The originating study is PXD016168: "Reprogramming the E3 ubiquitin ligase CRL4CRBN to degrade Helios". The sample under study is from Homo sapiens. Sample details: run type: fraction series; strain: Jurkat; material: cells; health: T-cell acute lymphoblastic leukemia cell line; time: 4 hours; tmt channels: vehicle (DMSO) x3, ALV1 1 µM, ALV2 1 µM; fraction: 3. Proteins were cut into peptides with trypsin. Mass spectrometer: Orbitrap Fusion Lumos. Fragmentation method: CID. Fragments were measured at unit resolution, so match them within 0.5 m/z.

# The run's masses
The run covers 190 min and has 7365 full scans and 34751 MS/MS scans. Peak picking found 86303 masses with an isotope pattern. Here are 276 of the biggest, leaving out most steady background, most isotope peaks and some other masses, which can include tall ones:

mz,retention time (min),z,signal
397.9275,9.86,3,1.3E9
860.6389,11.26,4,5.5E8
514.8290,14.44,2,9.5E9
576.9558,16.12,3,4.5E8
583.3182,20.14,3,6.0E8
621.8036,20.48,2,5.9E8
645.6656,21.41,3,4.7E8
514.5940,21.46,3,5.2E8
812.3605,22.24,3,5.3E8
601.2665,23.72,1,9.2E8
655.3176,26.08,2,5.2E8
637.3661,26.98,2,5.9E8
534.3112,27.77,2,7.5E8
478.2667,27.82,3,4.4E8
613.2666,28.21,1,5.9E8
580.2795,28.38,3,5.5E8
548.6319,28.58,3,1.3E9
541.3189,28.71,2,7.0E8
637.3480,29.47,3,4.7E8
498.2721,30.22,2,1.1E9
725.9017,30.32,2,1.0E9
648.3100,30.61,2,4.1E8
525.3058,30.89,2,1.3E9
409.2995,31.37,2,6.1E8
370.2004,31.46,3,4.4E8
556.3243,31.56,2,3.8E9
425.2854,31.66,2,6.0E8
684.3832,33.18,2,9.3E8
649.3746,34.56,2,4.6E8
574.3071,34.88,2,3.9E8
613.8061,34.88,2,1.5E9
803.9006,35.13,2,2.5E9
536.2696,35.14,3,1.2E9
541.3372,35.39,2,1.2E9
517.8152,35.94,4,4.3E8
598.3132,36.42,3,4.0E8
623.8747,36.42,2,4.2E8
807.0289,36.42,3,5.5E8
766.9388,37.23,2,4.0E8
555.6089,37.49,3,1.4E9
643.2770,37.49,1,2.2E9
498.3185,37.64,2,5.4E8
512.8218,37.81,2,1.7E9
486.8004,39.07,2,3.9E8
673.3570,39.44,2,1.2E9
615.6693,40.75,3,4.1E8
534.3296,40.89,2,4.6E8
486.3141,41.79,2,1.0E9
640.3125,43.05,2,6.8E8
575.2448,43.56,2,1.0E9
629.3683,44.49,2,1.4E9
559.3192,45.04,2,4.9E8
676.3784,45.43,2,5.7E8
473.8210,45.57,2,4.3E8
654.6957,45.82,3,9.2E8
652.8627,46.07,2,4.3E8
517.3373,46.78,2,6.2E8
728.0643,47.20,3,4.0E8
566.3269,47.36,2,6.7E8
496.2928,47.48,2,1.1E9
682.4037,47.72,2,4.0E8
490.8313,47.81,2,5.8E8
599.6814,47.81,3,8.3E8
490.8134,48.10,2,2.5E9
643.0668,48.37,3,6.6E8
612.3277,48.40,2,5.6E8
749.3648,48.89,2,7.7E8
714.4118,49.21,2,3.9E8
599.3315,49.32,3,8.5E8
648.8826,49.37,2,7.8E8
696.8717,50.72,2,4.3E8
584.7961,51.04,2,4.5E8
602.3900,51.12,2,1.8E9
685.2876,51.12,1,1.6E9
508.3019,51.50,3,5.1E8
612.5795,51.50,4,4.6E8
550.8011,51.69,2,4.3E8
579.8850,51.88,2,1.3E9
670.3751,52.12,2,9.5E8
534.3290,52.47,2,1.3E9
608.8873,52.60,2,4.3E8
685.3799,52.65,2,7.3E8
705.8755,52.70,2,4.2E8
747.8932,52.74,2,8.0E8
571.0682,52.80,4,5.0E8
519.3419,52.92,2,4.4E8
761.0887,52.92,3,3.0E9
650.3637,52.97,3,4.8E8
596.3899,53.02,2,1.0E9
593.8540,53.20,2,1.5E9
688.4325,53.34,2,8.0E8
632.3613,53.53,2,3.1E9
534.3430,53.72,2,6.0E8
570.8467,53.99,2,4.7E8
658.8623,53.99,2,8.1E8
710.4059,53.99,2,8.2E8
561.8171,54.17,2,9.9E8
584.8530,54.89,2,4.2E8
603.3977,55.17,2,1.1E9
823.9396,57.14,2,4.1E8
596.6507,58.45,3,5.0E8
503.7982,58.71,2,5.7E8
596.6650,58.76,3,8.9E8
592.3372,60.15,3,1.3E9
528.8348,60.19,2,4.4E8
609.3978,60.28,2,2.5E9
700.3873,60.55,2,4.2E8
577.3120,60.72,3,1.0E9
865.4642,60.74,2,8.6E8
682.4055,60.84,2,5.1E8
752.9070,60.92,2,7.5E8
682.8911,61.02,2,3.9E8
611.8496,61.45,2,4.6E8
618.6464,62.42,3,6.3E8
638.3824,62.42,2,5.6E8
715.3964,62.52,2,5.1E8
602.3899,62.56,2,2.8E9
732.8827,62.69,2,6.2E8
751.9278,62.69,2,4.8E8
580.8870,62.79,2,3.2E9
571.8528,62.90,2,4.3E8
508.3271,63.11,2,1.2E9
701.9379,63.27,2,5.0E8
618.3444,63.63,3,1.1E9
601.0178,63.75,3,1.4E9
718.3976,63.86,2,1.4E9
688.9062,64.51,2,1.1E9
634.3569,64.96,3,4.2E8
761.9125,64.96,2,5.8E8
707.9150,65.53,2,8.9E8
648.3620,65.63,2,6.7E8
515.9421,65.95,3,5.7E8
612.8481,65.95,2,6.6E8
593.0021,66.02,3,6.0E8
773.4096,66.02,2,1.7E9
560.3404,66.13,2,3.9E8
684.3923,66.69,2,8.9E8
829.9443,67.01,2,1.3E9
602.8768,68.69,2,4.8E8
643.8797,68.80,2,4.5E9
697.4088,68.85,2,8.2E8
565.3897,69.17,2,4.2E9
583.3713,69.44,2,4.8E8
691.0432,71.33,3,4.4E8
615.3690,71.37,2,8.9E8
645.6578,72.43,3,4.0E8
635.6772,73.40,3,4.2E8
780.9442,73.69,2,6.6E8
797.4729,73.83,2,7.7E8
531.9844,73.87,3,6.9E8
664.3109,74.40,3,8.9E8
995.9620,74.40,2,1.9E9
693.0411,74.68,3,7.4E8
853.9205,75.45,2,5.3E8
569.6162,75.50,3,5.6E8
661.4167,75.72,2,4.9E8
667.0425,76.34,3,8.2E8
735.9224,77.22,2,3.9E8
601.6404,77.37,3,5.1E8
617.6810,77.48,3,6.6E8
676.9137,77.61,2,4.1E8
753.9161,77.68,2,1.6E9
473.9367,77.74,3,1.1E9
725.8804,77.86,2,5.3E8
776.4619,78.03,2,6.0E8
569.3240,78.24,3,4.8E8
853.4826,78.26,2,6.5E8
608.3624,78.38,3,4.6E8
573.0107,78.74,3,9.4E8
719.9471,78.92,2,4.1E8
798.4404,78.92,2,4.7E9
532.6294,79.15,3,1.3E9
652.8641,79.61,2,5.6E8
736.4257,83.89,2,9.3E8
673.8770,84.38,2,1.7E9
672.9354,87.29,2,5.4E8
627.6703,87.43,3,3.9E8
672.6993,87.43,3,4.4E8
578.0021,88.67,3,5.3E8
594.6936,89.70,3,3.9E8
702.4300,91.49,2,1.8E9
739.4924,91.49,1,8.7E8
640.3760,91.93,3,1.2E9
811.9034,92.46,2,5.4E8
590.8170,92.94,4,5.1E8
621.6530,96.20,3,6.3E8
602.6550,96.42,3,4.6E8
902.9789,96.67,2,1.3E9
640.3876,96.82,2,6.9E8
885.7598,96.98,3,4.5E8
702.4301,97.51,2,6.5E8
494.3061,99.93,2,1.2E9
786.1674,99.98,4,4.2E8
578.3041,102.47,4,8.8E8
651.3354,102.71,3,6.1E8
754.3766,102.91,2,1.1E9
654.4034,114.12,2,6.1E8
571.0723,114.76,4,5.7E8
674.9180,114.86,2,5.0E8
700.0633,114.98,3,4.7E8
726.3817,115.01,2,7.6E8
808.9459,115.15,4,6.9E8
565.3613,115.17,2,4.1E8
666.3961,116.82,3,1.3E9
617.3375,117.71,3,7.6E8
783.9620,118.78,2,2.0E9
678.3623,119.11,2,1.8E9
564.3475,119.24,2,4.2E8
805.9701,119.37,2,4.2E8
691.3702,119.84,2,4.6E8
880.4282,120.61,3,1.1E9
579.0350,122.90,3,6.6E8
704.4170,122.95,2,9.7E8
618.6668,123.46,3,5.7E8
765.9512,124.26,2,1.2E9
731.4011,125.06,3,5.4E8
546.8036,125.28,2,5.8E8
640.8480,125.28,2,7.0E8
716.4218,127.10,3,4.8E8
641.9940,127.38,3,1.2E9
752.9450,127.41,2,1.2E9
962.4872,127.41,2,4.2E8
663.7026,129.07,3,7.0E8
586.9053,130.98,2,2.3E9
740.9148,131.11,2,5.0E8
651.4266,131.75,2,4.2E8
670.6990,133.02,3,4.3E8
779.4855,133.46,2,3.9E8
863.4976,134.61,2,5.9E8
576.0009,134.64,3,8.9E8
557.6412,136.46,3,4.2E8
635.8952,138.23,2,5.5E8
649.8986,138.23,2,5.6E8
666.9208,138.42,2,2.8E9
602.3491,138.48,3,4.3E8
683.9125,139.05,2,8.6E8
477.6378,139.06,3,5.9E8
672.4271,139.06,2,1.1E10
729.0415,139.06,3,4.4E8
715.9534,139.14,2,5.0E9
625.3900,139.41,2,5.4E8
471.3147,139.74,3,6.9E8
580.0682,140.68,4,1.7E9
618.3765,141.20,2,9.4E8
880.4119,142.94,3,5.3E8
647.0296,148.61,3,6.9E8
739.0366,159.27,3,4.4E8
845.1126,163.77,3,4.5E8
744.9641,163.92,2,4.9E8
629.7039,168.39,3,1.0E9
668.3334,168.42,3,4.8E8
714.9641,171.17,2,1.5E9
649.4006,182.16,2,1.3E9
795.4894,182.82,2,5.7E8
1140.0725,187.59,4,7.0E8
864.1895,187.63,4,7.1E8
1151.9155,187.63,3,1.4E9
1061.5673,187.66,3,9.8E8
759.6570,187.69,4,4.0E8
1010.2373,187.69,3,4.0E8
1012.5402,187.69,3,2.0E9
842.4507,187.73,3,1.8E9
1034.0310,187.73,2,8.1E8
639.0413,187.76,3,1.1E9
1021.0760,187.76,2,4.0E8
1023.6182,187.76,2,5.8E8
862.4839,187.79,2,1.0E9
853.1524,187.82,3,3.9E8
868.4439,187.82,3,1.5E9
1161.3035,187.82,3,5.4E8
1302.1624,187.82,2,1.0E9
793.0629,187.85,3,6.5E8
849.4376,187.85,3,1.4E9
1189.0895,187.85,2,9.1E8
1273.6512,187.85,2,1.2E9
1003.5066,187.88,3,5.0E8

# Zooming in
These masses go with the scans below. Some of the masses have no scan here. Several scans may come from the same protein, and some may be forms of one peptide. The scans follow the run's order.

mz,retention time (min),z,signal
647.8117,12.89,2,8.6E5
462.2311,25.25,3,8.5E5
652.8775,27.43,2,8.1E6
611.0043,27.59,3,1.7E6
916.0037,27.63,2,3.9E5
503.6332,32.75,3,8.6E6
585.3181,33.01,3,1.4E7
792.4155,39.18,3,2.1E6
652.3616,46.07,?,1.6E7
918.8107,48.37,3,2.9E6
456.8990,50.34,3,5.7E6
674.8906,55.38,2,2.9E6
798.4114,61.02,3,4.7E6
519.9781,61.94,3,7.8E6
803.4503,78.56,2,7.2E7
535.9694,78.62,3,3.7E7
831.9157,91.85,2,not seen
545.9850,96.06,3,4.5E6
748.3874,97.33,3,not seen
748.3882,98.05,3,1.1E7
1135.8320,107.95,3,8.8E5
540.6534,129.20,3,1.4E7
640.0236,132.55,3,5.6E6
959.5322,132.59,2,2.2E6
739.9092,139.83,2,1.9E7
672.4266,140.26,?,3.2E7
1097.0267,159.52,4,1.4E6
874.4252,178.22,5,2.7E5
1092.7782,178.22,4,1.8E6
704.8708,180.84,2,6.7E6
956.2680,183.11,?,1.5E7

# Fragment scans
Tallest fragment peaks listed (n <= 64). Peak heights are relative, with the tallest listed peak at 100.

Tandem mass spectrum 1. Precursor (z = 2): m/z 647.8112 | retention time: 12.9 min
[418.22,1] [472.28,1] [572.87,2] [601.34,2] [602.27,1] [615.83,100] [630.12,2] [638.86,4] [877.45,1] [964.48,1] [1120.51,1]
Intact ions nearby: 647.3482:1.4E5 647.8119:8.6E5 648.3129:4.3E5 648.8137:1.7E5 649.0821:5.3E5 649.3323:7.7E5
Likeliest peptide: [TMT6plex]-IEEM[Oxidation]ENER (0.90)
Marked peaks: 418.22 y3, 472.28 b2, 601.34 b3, 638.86 precursor-H2O(2+), 877.45 b5, 1120.51 b7

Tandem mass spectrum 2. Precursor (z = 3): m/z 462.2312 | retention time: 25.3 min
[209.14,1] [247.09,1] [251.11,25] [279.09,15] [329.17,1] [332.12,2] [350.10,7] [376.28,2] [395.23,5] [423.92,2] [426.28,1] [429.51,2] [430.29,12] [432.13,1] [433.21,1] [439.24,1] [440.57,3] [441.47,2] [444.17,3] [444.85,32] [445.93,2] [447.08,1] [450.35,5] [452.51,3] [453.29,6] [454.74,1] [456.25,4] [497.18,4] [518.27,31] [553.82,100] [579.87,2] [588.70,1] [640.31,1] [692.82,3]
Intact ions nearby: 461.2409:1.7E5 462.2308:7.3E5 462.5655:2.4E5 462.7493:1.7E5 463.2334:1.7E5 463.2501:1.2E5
Likeliest peptide: DYAFVHM[Oxidation]EK[TMT6plex] (0.99)
Marked peaks: 251.11 a2, 279.09 b2, 332.12 b3-H2O, 350.10 b3, 376.28 y1, 395.23 y4(2+), 444.85 y5(2+), 497.18 b4, 518.27 y6(2+), 553.82 y7(2+)

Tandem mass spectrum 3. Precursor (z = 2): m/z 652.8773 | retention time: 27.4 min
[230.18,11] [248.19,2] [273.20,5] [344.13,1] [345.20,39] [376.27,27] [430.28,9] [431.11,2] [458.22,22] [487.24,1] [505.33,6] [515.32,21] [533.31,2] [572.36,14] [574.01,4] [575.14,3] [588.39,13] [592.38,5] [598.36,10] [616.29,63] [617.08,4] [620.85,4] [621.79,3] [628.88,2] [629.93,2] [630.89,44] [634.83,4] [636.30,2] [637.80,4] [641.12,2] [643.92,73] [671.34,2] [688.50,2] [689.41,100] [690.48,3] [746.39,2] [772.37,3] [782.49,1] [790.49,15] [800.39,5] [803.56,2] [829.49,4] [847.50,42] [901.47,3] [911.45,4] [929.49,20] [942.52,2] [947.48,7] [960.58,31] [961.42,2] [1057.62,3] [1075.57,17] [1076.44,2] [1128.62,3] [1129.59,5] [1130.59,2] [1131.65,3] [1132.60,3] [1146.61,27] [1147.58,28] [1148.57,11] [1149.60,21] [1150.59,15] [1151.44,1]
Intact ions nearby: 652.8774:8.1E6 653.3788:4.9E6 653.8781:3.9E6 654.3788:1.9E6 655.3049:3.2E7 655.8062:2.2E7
Likeliest peptide: [TMT6plex]-DLGTPSEK[TMT6plex] (0.99)
Marked peaks: 345.20 b1, 376.27 y1, 430.28 a2, 458.22 b2, 505.33 y2, 515.32 b3, 588.39 a4, 592.38 y3, 598.36 b4-H2O, 616.29 b4, 643.92 precursor-H2O(2+), 671.34 y4-H2O, 689.41 y4, 690.48 y4 13C, 790.49 y5, 800.39 b6, 829.49 y6-H2O, 847.50 y6, 901.47 a7, 911.45 b7-H2O, 929.49 b7, 942.52 y7-H2O, 960.58 y7, 961.42 y7 13C

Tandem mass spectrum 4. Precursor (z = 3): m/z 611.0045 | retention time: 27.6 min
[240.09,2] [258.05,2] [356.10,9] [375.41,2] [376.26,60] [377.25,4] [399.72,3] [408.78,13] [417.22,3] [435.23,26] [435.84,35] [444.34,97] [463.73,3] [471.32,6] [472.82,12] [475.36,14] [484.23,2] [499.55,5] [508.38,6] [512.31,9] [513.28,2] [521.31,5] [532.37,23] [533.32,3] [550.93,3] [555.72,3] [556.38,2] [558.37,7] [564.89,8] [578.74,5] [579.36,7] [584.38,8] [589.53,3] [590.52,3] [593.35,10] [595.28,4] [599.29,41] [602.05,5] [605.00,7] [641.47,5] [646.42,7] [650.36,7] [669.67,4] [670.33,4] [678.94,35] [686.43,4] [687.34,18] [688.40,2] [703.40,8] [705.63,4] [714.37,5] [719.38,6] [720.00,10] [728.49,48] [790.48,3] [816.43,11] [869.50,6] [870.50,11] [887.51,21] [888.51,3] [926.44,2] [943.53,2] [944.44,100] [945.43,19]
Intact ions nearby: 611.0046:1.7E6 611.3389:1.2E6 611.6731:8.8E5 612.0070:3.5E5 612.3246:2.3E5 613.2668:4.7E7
Likeliest peptide: [TMT6plex]-QLSEEQPSGNGVK[TMT6plex] (0.99)
Marked peaks: 376.26 y1, 377.25 y1 13C, 408.78 b5(2+), 435.23 y7-H2O(2+), 444.34 y7(2+), 471.32 b2, 472.82 b6(2+), 475.36 y2, 508.38 y8(2+), 512.31 b7-H2O(2+), 521.31 b7(2+), 532.37 y3, 533.32 y3 13C, 558.37 b3, 564.89 b8(2+), 584.38 b9-H2O(2+), 593.35 b9(2+), 646.42 y4, 650.36 b10(2+), 678.94 b11(2+), 686.43 y5-NH3, 687.34 b4, 688.40 b4 13C, 703.40 y5, 728.49 b12(2+), 790.48 y6, 816.43 b5, 869.50 y7-H2O, 870.50 y7-NH3, 887.51 y7, 888.51 y7 13C, 926.44 b6-H2O, 944.44 b6, 945.43 b6 13C

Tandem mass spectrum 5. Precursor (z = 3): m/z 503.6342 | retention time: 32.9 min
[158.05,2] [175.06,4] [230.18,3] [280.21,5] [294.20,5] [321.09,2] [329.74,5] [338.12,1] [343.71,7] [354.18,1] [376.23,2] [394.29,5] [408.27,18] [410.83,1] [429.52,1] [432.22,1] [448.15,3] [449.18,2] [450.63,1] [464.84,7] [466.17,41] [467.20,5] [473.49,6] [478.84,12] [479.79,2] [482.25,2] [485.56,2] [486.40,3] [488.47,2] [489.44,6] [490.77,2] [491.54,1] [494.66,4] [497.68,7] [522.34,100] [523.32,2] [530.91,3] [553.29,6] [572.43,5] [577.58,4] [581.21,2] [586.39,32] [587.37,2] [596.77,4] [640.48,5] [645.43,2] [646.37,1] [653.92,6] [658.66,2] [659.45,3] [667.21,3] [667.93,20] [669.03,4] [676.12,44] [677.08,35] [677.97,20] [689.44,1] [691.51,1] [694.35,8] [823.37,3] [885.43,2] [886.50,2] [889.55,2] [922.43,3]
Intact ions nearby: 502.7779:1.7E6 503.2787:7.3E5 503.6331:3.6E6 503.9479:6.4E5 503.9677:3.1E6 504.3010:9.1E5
Likeliest peptide: [TMT6plex]-K[TMT6plex]VELDQYR (0.99)
Marked peaks: 175.06 y1, 294.20 b1(2+), 321.09 y2-NH3, 408.27 b3(2+), 448.15 y3-H2O, 464.84 b4(2+), 466.17 y3, 467.20 y3 13C, 522.34 b5(2+), 586.39 b6(2+), 667.93 b7(2+), 694.35 y5, 823.37 y6, 922.43 y7

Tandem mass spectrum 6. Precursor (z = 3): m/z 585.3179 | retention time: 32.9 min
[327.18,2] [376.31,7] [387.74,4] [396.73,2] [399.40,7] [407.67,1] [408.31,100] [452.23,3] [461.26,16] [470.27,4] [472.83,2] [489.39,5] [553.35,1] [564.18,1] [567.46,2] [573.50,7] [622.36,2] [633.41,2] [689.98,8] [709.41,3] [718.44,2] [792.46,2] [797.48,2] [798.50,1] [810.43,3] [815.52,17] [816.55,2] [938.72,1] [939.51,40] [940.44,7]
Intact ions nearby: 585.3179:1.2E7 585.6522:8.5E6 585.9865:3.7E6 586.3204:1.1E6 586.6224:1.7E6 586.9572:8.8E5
Likeliest peptide: [TMT6plex]-QTYSTEPNN[Deamidated]LK[TMT6plex] (0.65); or [TMT6plex]-QTYSTEPN[Deamidated]NLK[TMT6plex] (0.30)
The peaks do not settle the modification site.
Marked peaks (best match): 376.31 y1, 408.31 y5(2+), 461.26 b6-H2O(2+), 470.27 b6(2+), 472.83 y6(2+), 489.39 y2, 622.36 b3, 709.41 b4, 718.44 y4, 810.43 b5, 815.52 y5, 816.55 y5 13C, 939.51 b6, 940.44 b6 13C

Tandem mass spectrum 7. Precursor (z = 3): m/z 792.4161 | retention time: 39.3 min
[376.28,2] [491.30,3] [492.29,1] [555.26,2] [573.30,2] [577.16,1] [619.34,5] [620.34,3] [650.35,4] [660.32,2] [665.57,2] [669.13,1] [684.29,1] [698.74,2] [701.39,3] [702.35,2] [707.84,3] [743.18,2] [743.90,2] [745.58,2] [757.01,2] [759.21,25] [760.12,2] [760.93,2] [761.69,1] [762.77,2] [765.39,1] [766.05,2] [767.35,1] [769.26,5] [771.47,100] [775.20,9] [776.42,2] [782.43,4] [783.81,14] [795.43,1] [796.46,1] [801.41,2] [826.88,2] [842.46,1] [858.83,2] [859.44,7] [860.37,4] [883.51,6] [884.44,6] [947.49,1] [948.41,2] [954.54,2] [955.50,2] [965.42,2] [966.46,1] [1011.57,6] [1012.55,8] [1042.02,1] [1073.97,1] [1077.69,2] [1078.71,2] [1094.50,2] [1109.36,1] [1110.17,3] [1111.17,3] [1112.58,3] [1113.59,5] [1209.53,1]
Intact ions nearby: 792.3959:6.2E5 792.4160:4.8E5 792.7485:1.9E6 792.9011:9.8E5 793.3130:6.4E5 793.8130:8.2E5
Likeliest peptide: [TMT6plex]-GEEDDSLAIK[TMT6plex]PPQQM[Oxidation]SR (0.90)
Marked peaks: 660.32 b4, 759.21 b10(2+), 775.20 b5, 859.44 y7, 860.37 y7 13C

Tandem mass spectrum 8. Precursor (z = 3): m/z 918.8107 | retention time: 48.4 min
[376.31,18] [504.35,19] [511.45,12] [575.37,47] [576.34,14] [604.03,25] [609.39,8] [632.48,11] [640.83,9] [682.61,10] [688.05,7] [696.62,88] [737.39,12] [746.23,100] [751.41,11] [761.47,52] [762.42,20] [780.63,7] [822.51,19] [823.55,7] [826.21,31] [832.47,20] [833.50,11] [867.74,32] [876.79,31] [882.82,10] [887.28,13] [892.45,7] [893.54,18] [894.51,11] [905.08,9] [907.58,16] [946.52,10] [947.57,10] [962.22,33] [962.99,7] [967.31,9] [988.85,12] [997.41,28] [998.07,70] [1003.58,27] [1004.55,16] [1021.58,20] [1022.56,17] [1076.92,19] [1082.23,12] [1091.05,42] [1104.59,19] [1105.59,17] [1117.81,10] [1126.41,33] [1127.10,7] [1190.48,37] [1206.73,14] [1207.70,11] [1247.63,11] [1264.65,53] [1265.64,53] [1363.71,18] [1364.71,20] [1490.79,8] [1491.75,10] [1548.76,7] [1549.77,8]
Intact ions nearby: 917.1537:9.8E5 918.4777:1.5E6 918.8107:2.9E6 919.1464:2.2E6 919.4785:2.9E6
Likeliest peptide: [TMT6plex]-IEHAAAAQGQGQVC[Carbamidomethyl]TGNAWAQK[TMT6plex] (0.99)
Marked peaks: 376.31 y1, 504.35 y2, 511.45 b8(2+), 575.37 y3, 576.34 y3 13C, 604.03 b10(2+), 609.39 b3, 632.48 b11(2+), 682.61 y10(2+), 696.62 b12(2+), 746.23 b13(2+) or y11(2+), 751.41 b5, 761.47 y4, 762.42 y4 13C, 822.51 b6, 823.55 b6 13C, 826.21 b14(2+), 832.47 y5, 833.50 y5 13C, 867.74 y14(2+), 876.79 b15(2+), 893.54 b7, 894.51 b7 13C, 905.08 b16(2+), 946.52 y6, 962.22 b17(2+), 967.31 y16(2+), 997.41 b18(2+), 1003.58 y7, 1021.58 b8, 1022.56 b8 13C, 1104.59 y8, 1126.41 b20(2+), 1190.48 b21(2+), 1206.73 y21(2+) or b10, 1247.63 y9-NH3, 1264.65 y9, 1265.64 y9 13C, 1363.71 y10, 1490.79 b13, 1491.75 y11, 1548.76 y12

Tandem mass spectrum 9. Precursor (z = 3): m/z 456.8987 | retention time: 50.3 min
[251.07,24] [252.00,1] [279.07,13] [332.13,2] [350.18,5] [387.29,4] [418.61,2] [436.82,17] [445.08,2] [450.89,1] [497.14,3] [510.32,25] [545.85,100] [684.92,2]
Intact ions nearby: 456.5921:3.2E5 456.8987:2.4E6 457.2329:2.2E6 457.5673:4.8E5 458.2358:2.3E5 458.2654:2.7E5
Against scan 2, this peptide measures about 16.00 Da lighter. Recurring here: that scan's b2, b3 and b4. Moved by the same mass, divided by the ion's charge: that scan's y4(2+) to 387.29, y5(2+) to 436.82, y6(2+) to 510.32, y7(2+) to 545.85.
Likeliest peptide: DYAFVHMEK[TMT6plex] (0.99)
Marked peaks: 251.07 a2, 279.07 b2, 350.18 b3, 387.29 y4(2+), 436.82 y5(2+), 497.14 b4, 510.32 y6(2+), 545.85 y7(2+)

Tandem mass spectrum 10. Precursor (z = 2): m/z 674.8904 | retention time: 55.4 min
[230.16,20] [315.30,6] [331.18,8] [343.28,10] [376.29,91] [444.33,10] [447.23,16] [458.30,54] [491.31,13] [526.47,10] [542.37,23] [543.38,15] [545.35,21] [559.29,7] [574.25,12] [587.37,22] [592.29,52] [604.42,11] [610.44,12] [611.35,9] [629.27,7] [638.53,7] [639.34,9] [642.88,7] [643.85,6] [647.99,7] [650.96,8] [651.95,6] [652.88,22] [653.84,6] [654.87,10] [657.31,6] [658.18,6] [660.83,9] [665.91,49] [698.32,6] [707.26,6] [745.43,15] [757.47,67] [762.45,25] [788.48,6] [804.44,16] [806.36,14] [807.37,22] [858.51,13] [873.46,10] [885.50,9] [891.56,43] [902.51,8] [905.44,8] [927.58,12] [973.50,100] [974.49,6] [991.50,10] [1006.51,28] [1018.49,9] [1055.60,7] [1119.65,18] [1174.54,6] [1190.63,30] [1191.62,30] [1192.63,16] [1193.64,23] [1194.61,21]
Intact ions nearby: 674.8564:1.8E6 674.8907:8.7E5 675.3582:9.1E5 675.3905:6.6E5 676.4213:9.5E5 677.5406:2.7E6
Likeliest peptide: [TMT6plex]-LDESALDK[TMT6plex] (0.99)
Marked peaks: 315.30 a1, 343.28 b1, 376.29 y1, 458.30 b2, 491.31 y2, 559.29 a3, 587.37 b3, 604.42 y3, 665.91 precursor-H2O(2+), 745.43 b5, 762.45 y5, 858.51 b6, 873.46 y6-H2O, 891.56 y6, 973.50 b7, 974.49 b7 13C, 1006.51 y7

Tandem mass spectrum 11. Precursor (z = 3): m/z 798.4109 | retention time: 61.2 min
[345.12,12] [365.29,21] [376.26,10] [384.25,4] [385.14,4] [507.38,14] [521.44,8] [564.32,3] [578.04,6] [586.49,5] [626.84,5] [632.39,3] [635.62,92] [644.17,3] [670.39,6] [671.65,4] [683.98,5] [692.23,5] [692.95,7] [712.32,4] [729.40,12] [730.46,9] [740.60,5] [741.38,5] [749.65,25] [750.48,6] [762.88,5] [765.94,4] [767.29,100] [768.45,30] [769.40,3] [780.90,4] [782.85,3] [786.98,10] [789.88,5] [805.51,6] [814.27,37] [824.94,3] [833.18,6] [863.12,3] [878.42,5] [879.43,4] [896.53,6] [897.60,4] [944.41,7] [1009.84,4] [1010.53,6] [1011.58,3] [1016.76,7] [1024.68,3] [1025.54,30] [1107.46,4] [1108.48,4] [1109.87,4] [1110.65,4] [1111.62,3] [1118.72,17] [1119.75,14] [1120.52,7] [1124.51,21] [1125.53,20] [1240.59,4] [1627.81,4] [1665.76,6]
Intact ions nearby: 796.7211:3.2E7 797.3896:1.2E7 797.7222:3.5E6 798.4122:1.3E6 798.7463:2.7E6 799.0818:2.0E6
Likeliest peptide: [TMT6plex]-DLRDPSQIDNNEPYMK[TMT6plex] (0.99)
Marked peaks: 345.12 b1, 365.29 b4(2+), 376.26 y1, 384.25 y4(2+), 507.38 y2, 521.44 b7(2+), 578.04 b8(2+), 635.62 b9(2+), 670.39 y3, 712.32 b4-NH3, 729.40 b4, 749.65 b11(2+), 767.29 y4, 768.45 y4 13C, 814.27 b12(2+), 878.42 y5-H2O, 1010.53 y6, 1011.58 y6 13C, 1124.51 y7

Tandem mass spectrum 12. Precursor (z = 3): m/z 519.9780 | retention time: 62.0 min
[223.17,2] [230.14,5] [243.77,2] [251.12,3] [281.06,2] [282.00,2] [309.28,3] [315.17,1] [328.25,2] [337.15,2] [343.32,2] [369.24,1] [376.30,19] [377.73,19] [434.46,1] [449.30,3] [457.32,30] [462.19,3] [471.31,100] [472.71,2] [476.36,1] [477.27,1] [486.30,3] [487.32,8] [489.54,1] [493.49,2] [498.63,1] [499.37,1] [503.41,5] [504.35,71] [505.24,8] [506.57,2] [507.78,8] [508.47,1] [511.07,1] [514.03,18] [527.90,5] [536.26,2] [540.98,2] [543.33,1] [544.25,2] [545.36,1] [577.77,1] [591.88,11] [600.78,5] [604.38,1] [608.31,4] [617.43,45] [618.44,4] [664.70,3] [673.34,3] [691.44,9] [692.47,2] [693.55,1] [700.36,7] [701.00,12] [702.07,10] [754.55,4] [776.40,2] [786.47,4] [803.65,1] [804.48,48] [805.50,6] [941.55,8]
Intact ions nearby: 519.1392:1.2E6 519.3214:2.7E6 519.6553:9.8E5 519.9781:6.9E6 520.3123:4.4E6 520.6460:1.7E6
Likeliest peptide: [TMT6plex]-IC[Carbamidomethyl]TSLHIQK[TMT6plex] (0.99)
Marked peaks: 309.28 y3(2+), 376.30 y1, 377.73 y4(2+), 471.31 b6(2+), 487.32 y2-NH3, 503.41 b2, 504.35 y2, 505.24 y2 13C, 514.03 precursor-H2O(3+), 527.90 b7(2+), 591.88 b8(2+), 608.31 y8(2+), 617.43 y3, 618.44 y3 13C, 673.34 b4-H2O, 691.44 b4, 692.47 b4 13C, 754.55 y4, 786.47 b5-H2O, 804.48 b5, 805.50 b5 13C, 941.55 b6

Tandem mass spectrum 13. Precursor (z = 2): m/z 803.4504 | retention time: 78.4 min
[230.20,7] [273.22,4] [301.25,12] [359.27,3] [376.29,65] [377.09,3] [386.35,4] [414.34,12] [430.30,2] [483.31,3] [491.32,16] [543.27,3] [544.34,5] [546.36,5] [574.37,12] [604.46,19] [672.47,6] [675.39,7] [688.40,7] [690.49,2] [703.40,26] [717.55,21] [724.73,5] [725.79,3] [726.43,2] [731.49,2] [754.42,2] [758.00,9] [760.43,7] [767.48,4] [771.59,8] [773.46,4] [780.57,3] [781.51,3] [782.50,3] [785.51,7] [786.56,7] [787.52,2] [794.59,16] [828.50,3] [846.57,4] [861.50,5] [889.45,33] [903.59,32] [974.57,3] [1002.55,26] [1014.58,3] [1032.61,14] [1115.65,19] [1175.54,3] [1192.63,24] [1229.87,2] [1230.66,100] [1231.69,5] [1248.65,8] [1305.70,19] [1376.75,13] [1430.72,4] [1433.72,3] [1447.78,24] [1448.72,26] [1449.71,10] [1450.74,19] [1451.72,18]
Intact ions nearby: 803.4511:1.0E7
Likeliest peptide: [TMT6plex]-ALC[Carbamidomethyl]EGEIIDK[TMT6plex] (0.99)
Marked peaks: 273.22 a1, 301.25 b1, 359.27 y1-NH3, 376.29 y1, 377.09 y1 13C, 386.35 a2, 414.34 b2, 491.32 y2, 546.36 a3, 574.37 b3, 604.46 y3, 675.39 a4, 703.40 b4, 717.55 y4, 760.43 b5, 794.59 precursor-H2O(2+), 828.50 y5-H2O, 846.57 y5, 861.50 a6, 889.45 b6, 903.59 y6, 974.57 a7, 1002.55 b7, 1014.58 y7-H2O, 1032.61 y7, 1115.65 b8, 1175.54 y8-NH3, 1192.63 y8, 1230.66 b9, 1231.69 b9 13C, 1305.70 y9

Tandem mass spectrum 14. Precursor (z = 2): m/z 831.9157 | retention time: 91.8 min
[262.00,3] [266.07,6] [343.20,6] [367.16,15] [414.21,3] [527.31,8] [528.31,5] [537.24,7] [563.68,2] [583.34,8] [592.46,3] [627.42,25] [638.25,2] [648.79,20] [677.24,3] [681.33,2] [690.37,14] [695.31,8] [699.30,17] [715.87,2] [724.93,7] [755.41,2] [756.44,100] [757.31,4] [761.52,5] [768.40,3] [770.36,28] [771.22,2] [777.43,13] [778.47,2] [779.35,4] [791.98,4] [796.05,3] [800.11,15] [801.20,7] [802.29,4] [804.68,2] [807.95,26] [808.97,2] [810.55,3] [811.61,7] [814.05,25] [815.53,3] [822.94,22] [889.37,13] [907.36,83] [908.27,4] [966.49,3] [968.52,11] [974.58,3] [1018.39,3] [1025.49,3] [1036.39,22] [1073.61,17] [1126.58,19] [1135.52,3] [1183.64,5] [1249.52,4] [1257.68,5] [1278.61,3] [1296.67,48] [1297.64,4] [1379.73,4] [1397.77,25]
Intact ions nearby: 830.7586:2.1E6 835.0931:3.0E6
Likeliest peptide: [TMT6plex]-ALNVEPDGTGLTC[Carbamidomethyl]S (0.99)
Marked peaks: 266.07 y2, 367.16 y3, 414.21 b2, 528.31 b3, 537.24 y5, 627.42 b4, 638.25 y6, 677.24 y7-H2O, 695.31 y7, 756.44 b5, 757.31 b5 13C, 822.94 precursor-H2O(2+), 889.37 y9-H2O, 907.36 y9, 908.27 y9 13C, 968.52 b7, 1018.39 y10-H2O, 1025.49 b8, 1036.39 y10, 1126.58 b9, 1135.52 y11, 1183.64 b10, 1249.52 y12, 1278.61 b11-H2O, 1296.67 b11, 1297.64 b11 13C, 1379.73 b12-H2O, 1397.77 b12

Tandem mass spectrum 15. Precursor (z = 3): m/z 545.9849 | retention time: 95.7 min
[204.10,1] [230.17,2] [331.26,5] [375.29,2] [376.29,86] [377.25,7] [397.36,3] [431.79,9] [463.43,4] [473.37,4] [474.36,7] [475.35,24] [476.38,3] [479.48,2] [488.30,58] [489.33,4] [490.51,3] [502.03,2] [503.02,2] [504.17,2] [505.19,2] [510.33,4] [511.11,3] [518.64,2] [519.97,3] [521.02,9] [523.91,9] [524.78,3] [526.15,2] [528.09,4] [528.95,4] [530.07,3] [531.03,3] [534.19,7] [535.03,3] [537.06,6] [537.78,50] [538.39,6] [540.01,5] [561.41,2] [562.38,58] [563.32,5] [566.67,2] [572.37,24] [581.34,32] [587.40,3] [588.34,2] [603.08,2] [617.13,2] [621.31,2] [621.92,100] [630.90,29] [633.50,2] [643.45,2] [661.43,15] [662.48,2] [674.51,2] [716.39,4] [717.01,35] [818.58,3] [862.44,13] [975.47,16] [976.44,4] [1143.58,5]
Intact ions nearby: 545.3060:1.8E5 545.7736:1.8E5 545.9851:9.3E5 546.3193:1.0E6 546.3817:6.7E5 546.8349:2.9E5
Likeliest peptide: [TMT6plex]-QLDM[Oxidation]ELVSVK[TMT6plex] (0.99)
Marked peaks: 331.26 y4(2+), 376.29 y1, 377.25 y1 13C, 431.79 b5(2+), 475.35 y2, 476.38 y2 13C, 488.30 b6(2+), 537.78 b7(2+), 562.38 y3, 563.32 y3 13C, 572.37 b8-H2O(2+), 581.34 b8(2+), 621.92 b9-H2O(2+), 630.90 b9(2+) or y9-H2O(2+), 661.43 y4, 662.48 y4 13C, 716.39 b4-NH3, 862.44 b5, 975.47 b6, 976.44 b6 13C, 1143.58 b8-H2O

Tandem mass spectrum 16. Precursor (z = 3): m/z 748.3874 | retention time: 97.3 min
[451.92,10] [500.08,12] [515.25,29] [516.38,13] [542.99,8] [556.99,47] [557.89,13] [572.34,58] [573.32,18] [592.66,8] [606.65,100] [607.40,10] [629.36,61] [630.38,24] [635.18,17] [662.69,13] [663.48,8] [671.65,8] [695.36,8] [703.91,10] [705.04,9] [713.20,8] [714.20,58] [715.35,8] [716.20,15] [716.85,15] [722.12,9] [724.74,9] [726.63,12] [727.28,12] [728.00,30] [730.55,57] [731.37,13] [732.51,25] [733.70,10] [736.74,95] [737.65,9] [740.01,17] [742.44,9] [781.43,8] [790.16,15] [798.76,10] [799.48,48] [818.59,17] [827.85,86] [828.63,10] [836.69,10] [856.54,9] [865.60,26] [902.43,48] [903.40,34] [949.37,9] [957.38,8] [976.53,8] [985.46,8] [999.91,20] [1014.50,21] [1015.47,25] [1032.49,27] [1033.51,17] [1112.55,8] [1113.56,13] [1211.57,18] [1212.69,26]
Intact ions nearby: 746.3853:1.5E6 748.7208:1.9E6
Likeliest peptide: [TMT6plex]-PAC[Carbamidomethyl]ALC[Carbamidomethyl]PLVGGTSTGGPATAR (0.99)
Marked peaks: 515.25 y5, 516.38 y5 13C, 556.99 b8(2+), 572.34 y6, 573.32 y6 13C, 629.36 y7 or b4, 671.65 y15(2+), 714.20 b12(2+), 730.55 y8, 731.37 y8 13C, 742.44 b5, 836.69 b15(2+), 902.43 b6, 903.40 b6 13C, 957.38 y11-H2O, 1032.49 y12, 1033.51 y12 13C, 1112.55 b8, 1211.57 b9

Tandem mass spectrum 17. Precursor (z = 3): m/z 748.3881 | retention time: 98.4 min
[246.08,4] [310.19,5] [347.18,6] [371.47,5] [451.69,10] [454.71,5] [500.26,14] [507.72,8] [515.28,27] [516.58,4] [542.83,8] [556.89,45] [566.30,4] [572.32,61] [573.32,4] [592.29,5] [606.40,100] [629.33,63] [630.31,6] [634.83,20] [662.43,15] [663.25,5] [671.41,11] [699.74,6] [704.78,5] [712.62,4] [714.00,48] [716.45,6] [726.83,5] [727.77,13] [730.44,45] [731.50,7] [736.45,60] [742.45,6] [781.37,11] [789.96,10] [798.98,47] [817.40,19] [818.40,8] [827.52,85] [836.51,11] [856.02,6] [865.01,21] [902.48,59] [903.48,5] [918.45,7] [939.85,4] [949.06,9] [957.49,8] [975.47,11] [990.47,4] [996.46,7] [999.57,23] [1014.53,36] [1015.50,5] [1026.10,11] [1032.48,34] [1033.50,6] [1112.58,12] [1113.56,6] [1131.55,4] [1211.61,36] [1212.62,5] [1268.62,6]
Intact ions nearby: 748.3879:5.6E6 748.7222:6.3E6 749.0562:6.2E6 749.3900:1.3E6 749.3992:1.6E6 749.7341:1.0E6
Same precursor as scan 16. The peaks in common include scan 16's b9, b12(2+), b15(2+), y5, y6, y8, y12 and y15(2+).
Likeliest peptide: [TMT6plex]-PAC[Carbamidomethyl]ALC[Carbamidomethyl]PLVGGTSTGGPATAR (0.99)
Marked peaks: 246.08 y2, 347.18 y3, 451.69 b6(2+) or y10-NH3(2+), 500.26 b7(2+), 507.72 y12-H2O(2+), 515.28 y5, 556.89 b8(2+), 566.30 y13(2+), 572.32 y6, 573.32 y6 13C, 606.40 b9(2+), 629.33 y7 or b4, 634.83 b10(2+), 662.43 y15-H2O(2+), 671.41 y15(2+), 714.00 b12(2+), 730.44 y8, 731.50 y8 13C, 742.45 b5, 798.98 b14-H2O(2+) or y17-H2O(2+), 817.40 y9, 818.40 y9 13C, 827.52 b15-H2O(2+), 836.51 b15(2+), 856.02 b16-H2O(2+), 865.01 b16(2+), 902.48 b6, 903.48 b6 13C, 918.45 y10, 949.06 b18(2+), 957.49 y11-H2O, 975.47 y11, 990.47 b19-H2O(2+), 999.57 b7 or b19(2+), 1026.10 b20-H2O(2+), 1032.48 y12, 1033.50 y12 13C, 1112.58 b8, 1131.55 y13, 1211.61 b9, 1212.62 b9 13C, 1268.62 b10

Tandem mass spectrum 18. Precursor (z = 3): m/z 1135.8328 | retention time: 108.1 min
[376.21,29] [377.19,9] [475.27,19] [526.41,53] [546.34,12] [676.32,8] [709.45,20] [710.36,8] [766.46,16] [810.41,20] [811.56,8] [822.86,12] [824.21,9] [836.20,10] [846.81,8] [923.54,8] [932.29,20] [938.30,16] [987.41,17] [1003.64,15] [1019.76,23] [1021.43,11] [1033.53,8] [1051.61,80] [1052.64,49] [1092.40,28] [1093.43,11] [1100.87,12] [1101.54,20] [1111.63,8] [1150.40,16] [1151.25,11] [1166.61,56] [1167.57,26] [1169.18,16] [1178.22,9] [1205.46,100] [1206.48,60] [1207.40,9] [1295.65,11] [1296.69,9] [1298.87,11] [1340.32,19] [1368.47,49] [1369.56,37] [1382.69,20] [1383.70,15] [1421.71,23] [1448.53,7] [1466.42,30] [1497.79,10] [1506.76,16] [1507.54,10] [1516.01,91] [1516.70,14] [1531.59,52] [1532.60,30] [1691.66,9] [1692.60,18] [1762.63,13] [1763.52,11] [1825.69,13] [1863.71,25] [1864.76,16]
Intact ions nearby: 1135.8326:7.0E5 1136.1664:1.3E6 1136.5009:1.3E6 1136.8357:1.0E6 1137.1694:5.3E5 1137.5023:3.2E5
Likeliest peptide: [TMT6plex]-PC[Carbamidomethyl]C[Carbamidomethyl]DSGDAIYYC[Carbamidomethyl]ATC[Carbamidomethyl]SEDPGSTYAVK[TMT6plex] (0.99)
Marked peaks: 376.21 y1, 377.19 y1 13C, 475.27 y2, 526.41 y8(2+), 546.34 y3, 709.45 y4, 710.36 y4 13C, 766.46 b11(2+), 810.41 y5, 811.56 y5 13C, 822.86 y13(2+), 846.81 b12(2+), 923.54 b14-H2O(2+), 932.29 b14(2+), 938.30 y15(2+), 1019.76 y16(2+), 1021.43 b7, 1033.53 y8-H2O, 1051.61 y8, 1052.64 y8 13C, 1092.40 b8, 1093.43 b8 13C, 1100.87 y17(2+), 1111.63 b17-H2O(2+), 1166.61 y9, 1167.57 y9 13C, 1178.22 b18(2+), 1205.46 b9, 1206.48 b9 13C, 1295.65 y10, 1296.69 y10 13C, 1298.87 b21(2+), 1368.47 b10, 1369.56 b10 13C, 1382.69 y11, 1383.70 y11 13C, 1421.71 b23-H2O(2+), 1466.42 b24(2+), 1506.76 b25-H2O(2+), 1516.01 b25(2+), 1531.59 b11, 1532.60 b11 13C, 1691.66 b12, 1762.63 b13, 1763.52 b13 13C, 1863.71 b14, 1864.76 b14 13C

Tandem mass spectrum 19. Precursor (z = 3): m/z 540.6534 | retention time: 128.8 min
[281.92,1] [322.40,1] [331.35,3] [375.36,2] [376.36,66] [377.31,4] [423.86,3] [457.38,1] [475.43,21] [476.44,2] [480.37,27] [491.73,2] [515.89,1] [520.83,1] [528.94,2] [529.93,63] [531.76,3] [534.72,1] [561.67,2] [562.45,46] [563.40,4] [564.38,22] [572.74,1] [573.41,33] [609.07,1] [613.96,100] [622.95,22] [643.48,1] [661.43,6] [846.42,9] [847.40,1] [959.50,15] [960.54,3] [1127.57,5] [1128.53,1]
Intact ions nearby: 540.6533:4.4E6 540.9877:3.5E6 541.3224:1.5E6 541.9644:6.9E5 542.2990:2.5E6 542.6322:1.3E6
Relative to scan 15, this peptide measures about 15.99 Da lighter. Shared peaks include scan 15's y1, y2, y3, y4 and y4(2+). Moved by the same mass, divided by the ion's charge: scan 15's b5 to 846.42, b5(2+) to 423.86, b6 to 959.50, b6(2+) to 480.37, b7(2+) to 529.93.
Likeliest peptide: [TMT6plex]-QLDMELVSVK[TMT6plex] (0.99)
Marked peaks: 331.35 y4(2+), 376.36 y1, 377.31 y1 13C, 423.86 b5(2+), 475.43 y2, 476.44 y2 13C, 480.37 b6(2+), 529.93 b7(2+), 562.45 y3, 563.40 y3 13C, 564.38 b8-H2O(2+), 573.41 b8(2+), 613.96 b9-H2O(2+), 622.95 b9(2+) or y9-H2O(2+), 661.43 y4, 846.42 b5, 847.40 b5 13C, 959.50 b6, 960.54 b6 13C, 1127.57 b8-H2O, 1128.53 b8-H2O 13C

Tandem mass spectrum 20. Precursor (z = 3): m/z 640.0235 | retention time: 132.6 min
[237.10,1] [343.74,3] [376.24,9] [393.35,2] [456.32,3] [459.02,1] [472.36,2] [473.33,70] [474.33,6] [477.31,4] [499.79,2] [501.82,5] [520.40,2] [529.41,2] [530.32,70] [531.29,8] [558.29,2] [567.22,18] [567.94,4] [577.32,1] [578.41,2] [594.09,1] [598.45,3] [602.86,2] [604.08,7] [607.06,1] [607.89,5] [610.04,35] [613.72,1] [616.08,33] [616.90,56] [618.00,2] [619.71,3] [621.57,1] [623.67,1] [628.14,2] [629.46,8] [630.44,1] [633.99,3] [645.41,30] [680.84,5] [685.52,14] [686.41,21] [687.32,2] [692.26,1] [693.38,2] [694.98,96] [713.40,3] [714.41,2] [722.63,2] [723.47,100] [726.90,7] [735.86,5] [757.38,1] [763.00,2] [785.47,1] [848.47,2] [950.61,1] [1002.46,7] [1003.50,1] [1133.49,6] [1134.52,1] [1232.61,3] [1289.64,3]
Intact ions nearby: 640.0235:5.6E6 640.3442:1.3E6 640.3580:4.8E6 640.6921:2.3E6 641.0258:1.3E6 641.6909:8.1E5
Likeliest peptide: [TMT6plex]-ALALDC[Carbamidomethyl]EMVGVGPK[TMT6plex] (0.99)
Marked peaks: 343.74 y5(2+), 376.24 y1, 456.32 y2-NH3, 473.33 y2, 474.33 y2 13C, 501.82 b7(2+), 530.32 y3, 531.29 y3 13C, 558.29 b8-H2O(2+), 567.22 b8(2+), 598.45 b4, 607.89 b9-H2O(2+), 616.90 b9(2+), 629.46 y4, 630.44 y4 13C, 633.99 precursor-H2O(3+), 645.41 b10(2+), 685.52 a5 or b11-H2O(2+), 686.41 y5, 687.32 y5 13C, 694.98 b11(2+), 713.40 b5, 723.47 b12(2+), 1002.46 b7, 1003.50 b7 13C, 1133.49 b8, 1134.52 b8 13C, 1232.61 b9, 1289.64 b10

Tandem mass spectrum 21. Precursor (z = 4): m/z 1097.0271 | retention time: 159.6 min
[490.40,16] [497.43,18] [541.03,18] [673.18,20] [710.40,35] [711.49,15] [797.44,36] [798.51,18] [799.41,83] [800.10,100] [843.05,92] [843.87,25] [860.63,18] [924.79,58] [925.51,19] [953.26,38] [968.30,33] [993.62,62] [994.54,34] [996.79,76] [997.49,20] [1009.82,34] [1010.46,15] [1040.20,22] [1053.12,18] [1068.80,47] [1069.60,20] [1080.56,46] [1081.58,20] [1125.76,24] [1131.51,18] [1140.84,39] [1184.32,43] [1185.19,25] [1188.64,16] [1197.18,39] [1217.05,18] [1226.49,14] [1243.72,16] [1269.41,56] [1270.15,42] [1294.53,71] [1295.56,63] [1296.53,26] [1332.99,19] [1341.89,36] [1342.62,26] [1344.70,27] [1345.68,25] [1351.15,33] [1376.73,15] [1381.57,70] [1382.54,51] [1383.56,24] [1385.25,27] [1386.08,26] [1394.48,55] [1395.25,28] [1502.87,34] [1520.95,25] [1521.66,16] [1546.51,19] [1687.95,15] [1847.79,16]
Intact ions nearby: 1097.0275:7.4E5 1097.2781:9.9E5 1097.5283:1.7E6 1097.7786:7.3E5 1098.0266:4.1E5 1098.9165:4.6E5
Likeliest peptide: [TMT6plex]-FTTSC[Carbamidomethyl]M[Oxidation]TGYSPQLQGLSSGGSGSYSPGVTYSPVSGYNK[TMT6plex] via the M+1 peak (0.98)
Marked peaks: 490.40 y2, 497.43 y7(2+), 541.03 y8(2+), 710.40 y4, 711.49 y4 13C, 797.44 y5, 798.51 y5 13C, 799.41 y13(2+), 843.05 y14(2+), 860.63 b13(2+), 993.62 y7, 994.54 y7 13C, 1040.20 y18(2+), 1053.12 b17(2+), 1068.80 y19(2+), 1080.56 y8, 1081.58 y8 13C, 1131.51 b8, 1140.84 y21(2+), 1184.32 y22(2+), 1197.18 b21(2+), 1217.05 b22-H2O(2+) or b22-NH3(2+), 1243.72 y9, 1269.41 y24(2+) or b23(2+), 1294.53 b9, 1295.56 b9 13C, 1332.99 y25(2+), 1341.89 b24-H2O(2+), 1344.70 y10, 1345.68 y10 13C, 1381.57 b10, 1382.54 b10 13C, 1385.25 b25-H2O(2+), 1394.48 b25(2+), 1520.95 b28(2+), 1847.79 b14

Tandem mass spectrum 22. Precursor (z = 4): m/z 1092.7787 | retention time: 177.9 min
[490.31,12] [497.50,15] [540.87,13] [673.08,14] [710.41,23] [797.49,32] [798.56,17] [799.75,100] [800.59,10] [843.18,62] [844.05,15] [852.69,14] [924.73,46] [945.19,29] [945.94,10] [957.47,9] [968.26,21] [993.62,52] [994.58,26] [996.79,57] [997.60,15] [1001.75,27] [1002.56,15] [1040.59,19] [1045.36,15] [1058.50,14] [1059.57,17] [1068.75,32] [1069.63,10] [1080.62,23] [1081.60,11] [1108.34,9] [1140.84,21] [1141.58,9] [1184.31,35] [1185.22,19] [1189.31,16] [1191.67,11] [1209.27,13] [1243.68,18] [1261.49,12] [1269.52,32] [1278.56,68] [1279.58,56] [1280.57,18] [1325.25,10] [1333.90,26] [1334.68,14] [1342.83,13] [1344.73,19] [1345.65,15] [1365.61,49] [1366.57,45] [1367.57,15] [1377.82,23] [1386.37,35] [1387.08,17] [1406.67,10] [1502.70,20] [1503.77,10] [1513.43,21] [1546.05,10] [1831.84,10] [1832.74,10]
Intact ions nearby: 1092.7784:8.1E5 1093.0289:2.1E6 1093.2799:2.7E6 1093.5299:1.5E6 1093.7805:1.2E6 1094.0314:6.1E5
Likeliest peptide: [TMT6plex]-FTTSC[Carbamidomethyl]MTGYSPQLQGLSSGGSGSYSPGVTYSPVSGYNK[TMT6plex] (0.99)
Marked peaks: 490.31 y2, 497.50 y7(2+), 540.87 y8(2+), 673.08 y10(2+), 710.41 y4, 797.49 y5, 798.56 y5 13C, 799.75 y13(2+), 843.18 y14(2+), 924.73 y15(2+), 957.47 b6, 968.26 y16(2+), 993.62 y7, 994.58 y7 13C, 996.79 y17(2+), 1058.50 b7, 1059.57 y19-H2O(2+), 1068.75 y19(2+), 1080.62 y8, 1081.60 y8 13C, 1140.84 y21(2+), 1184.31 y22(2+), 1189.31 b21(2+), 1243.68 y9, 1269.52 y24(2+), 1278.56 b9, 1279.58 b9 13C, 1342.83 b24(2+), 1344.73 y10, 1345.65 y10 13C, 1365.61 b10, 1366.57 b10 13C, 1386.37 b25(2+), 1502.70 y28(2+), 1546.05 y29(2+), 1831.84 b14, 1832.74 b14 13C

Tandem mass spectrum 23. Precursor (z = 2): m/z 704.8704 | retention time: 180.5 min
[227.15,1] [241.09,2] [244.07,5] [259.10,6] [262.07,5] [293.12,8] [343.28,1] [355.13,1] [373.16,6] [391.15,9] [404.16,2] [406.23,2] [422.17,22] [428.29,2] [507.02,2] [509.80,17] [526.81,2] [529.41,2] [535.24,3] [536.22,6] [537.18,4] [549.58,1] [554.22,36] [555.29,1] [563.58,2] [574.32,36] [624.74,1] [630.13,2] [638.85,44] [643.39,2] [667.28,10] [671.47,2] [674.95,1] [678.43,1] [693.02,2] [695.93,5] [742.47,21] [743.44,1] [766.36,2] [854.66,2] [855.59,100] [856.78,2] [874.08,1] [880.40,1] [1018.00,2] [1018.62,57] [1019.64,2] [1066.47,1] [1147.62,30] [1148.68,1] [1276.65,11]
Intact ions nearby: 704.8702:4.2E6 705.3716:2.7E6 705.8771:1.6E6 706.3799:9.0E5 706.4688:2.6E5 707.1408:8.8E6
Likeliest peptide: [TMT6plex]-IWNVIYEEN (0.99)
Marked peaks: 244.07 y2-H2O, 262.07 y2, 343.28 b1, 373.16 y3-H2O, 391.15 y3, 536.22 y4-H2O, 554.22 y4, 555.29 y4 13C, 643.39 b3, 667.28 y5, 695.93 precursor-H2O(2+), 742.47 b4, 743.44 b4 13C, 855.59 b5, 856.78 b5 13C, 1018.62 b6, 1019.64 b6 13C, 1147.62 b7, 1148.68 b7 13C, 1276.65 b8

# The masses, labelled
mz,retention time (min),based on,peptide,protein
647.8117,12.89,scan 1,[TMT6plex]-IEEM[Oxidation]ENER,SMC5
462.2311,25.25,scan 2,DYAFVHM[Oxidation]EK[TMT6plex],RBM14
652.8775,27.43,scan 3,[TMT6plex]-DLGTPSEK[TMT6plex],CDK11B
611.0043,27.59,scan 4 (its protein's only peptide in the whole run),[TMT6plex]-QLSEEQPSGNGVK[TMT6plex],PCIF1 (rests on one peptide)
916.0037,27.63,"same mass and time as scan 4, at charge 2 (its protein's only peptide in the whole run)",[TMT6plex]-QLSEEQPSGNGVK[TMT6plex],PCIF1 (rests on one peptide)
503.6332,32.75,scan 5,[TMT6plex]-K[TMT6plex]VELDQYR,SMC5
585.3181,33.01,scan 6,[TMT6plex]-QTYSTEPNN[Deamidated]LK[TMT6plex] (site uncertain),RPL28
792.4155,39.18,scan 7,[TMT6plex]-GEEDDSLAIK[TMT6plex]PPQQM[Oxidation]SR,CDK11B (or a close relative)
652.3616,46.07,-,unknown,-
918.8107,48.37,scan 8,[TMT6plex]-IEHAAAAQGQGQVC[Carbamidomethyl]TGNAWAQK[TMT6plex],PRAG1
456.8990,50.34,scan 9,DYAFVHMEK[TMT6plex],RBM14
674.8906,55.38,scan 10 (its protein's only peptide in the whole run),[TMT6plex]-LDESALDK[TMT6plex],ZNF483 (rests on one peptide)
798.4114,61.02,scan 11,[TMT6plex]-DLRDPSQIDNNEPYMK[TMT6plex],EIF3I
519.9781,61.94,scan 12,[TMT6plex]-IC[Carbamidomethyl]TSLHIQK[TMT6plex],SMC5
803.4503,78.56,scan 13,[TMT6plex]-ALC[Carbamidomethyl]EGEIIDK[TMT6plex],SMC5
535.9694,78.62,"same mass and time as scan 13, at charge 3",[TMT6plex]-ALC[Carbamidomethyl]EGEIIDK[TMT6plex],SMC5
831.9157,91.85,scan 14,[TMT6plex]-ALNVEPDGTGLTC[Carbamidomethyl]S,PRDX5
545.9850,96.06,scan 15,[TMT6plex]-QLDM[Oxidation]ELVSVK[TMT6plex],RCOR1
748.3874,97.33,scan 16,[TMT6plex]-PAC[Carbamidomethyl]ALC[Carbamidomethyl]PLVGGTSTGGPATAR,TRIM56
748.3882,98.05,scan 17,[TMT6plex]-PAC[Carbamidomethyl]ALC[Carbamidomethyl]PLVGGTSTGGPATAR,TRIM56
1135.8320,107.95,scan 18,[TMT6plex]-PC[Carbamidomethyl]C[Carbamidomethyl]DSGDAIYYC[Carbamidomethyl]ATC[Carbamidomethyl]SEDPGSTYAVK[TMT6plex],PRAG1
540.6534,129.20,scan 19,[TMT6plex]-QLDMELVSVK[TMT6plex],RCOR1
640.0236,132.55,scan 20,[TMT6plex]-ALALDC[Carbamidomethyl]EMVGVGPK[TMT6plex],REXO4
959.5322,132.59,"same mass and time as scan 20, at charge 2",[TMT6plex]-ALALDC[Carbamidomethyl]EMVGVGPK[TMT6plex],REXO4
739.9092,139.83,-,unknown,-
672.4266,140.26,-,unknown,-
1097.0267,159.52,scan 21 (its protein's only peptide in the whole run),[TMT6plex]-FTTSC[Carbamidomethyl]M[Oxidation]TGYSPQLQGLSSGGSGSYSPGVTYSPVSGYNK[TMT6plex] via the M+1 peak,TMEM209 (rests on one peptide)
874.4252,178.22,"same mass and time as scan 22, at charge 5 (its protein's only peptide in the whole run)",[TMT6plex]-FTTSC[Carbamidomethyl]MTGYSPQLQGLSSGGSGSYSPGVTYSPVSGYNK[TMT6plex],TMEM209 (rests on one peptide)
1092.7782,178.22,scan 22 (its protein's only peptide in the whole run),[TMT6plex]-FTTSC[Carbamidomethyl]MTGYSPQLQGLSSGGSGSYSPGVTYSPVSGYNK[TMT6plex],TMEM209 (rests on one peptide)
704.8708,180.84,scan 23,[TMT6plex]-IWNVIYEEN,ERO1A
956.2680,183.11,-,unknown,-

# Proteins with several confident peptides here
- Scans 1, 5, 12 and 13: 4 peptides of Structural maintenance of chromosomes protein 5 (SMC5, Q8IY18). These scans cover residues 310-317, 415-424, 759-767 and 911-918 of its 1101 residues.
- Scans 3 and 7: 2 peptides of Cyclin-dependent kinase 11B (CDK11B, P21127). These scans cover residues 77-93 and 653-660 of its 795 residues. 1 of the peptides could also come from a close relative.
- Scans 8 and 18: 2 peptides of Inactive tyrosine-protein kinase PRAG1 (PRAG1, Q86YV5). These scans cover residues 433-454 and 999-1024 of its 1406 residues.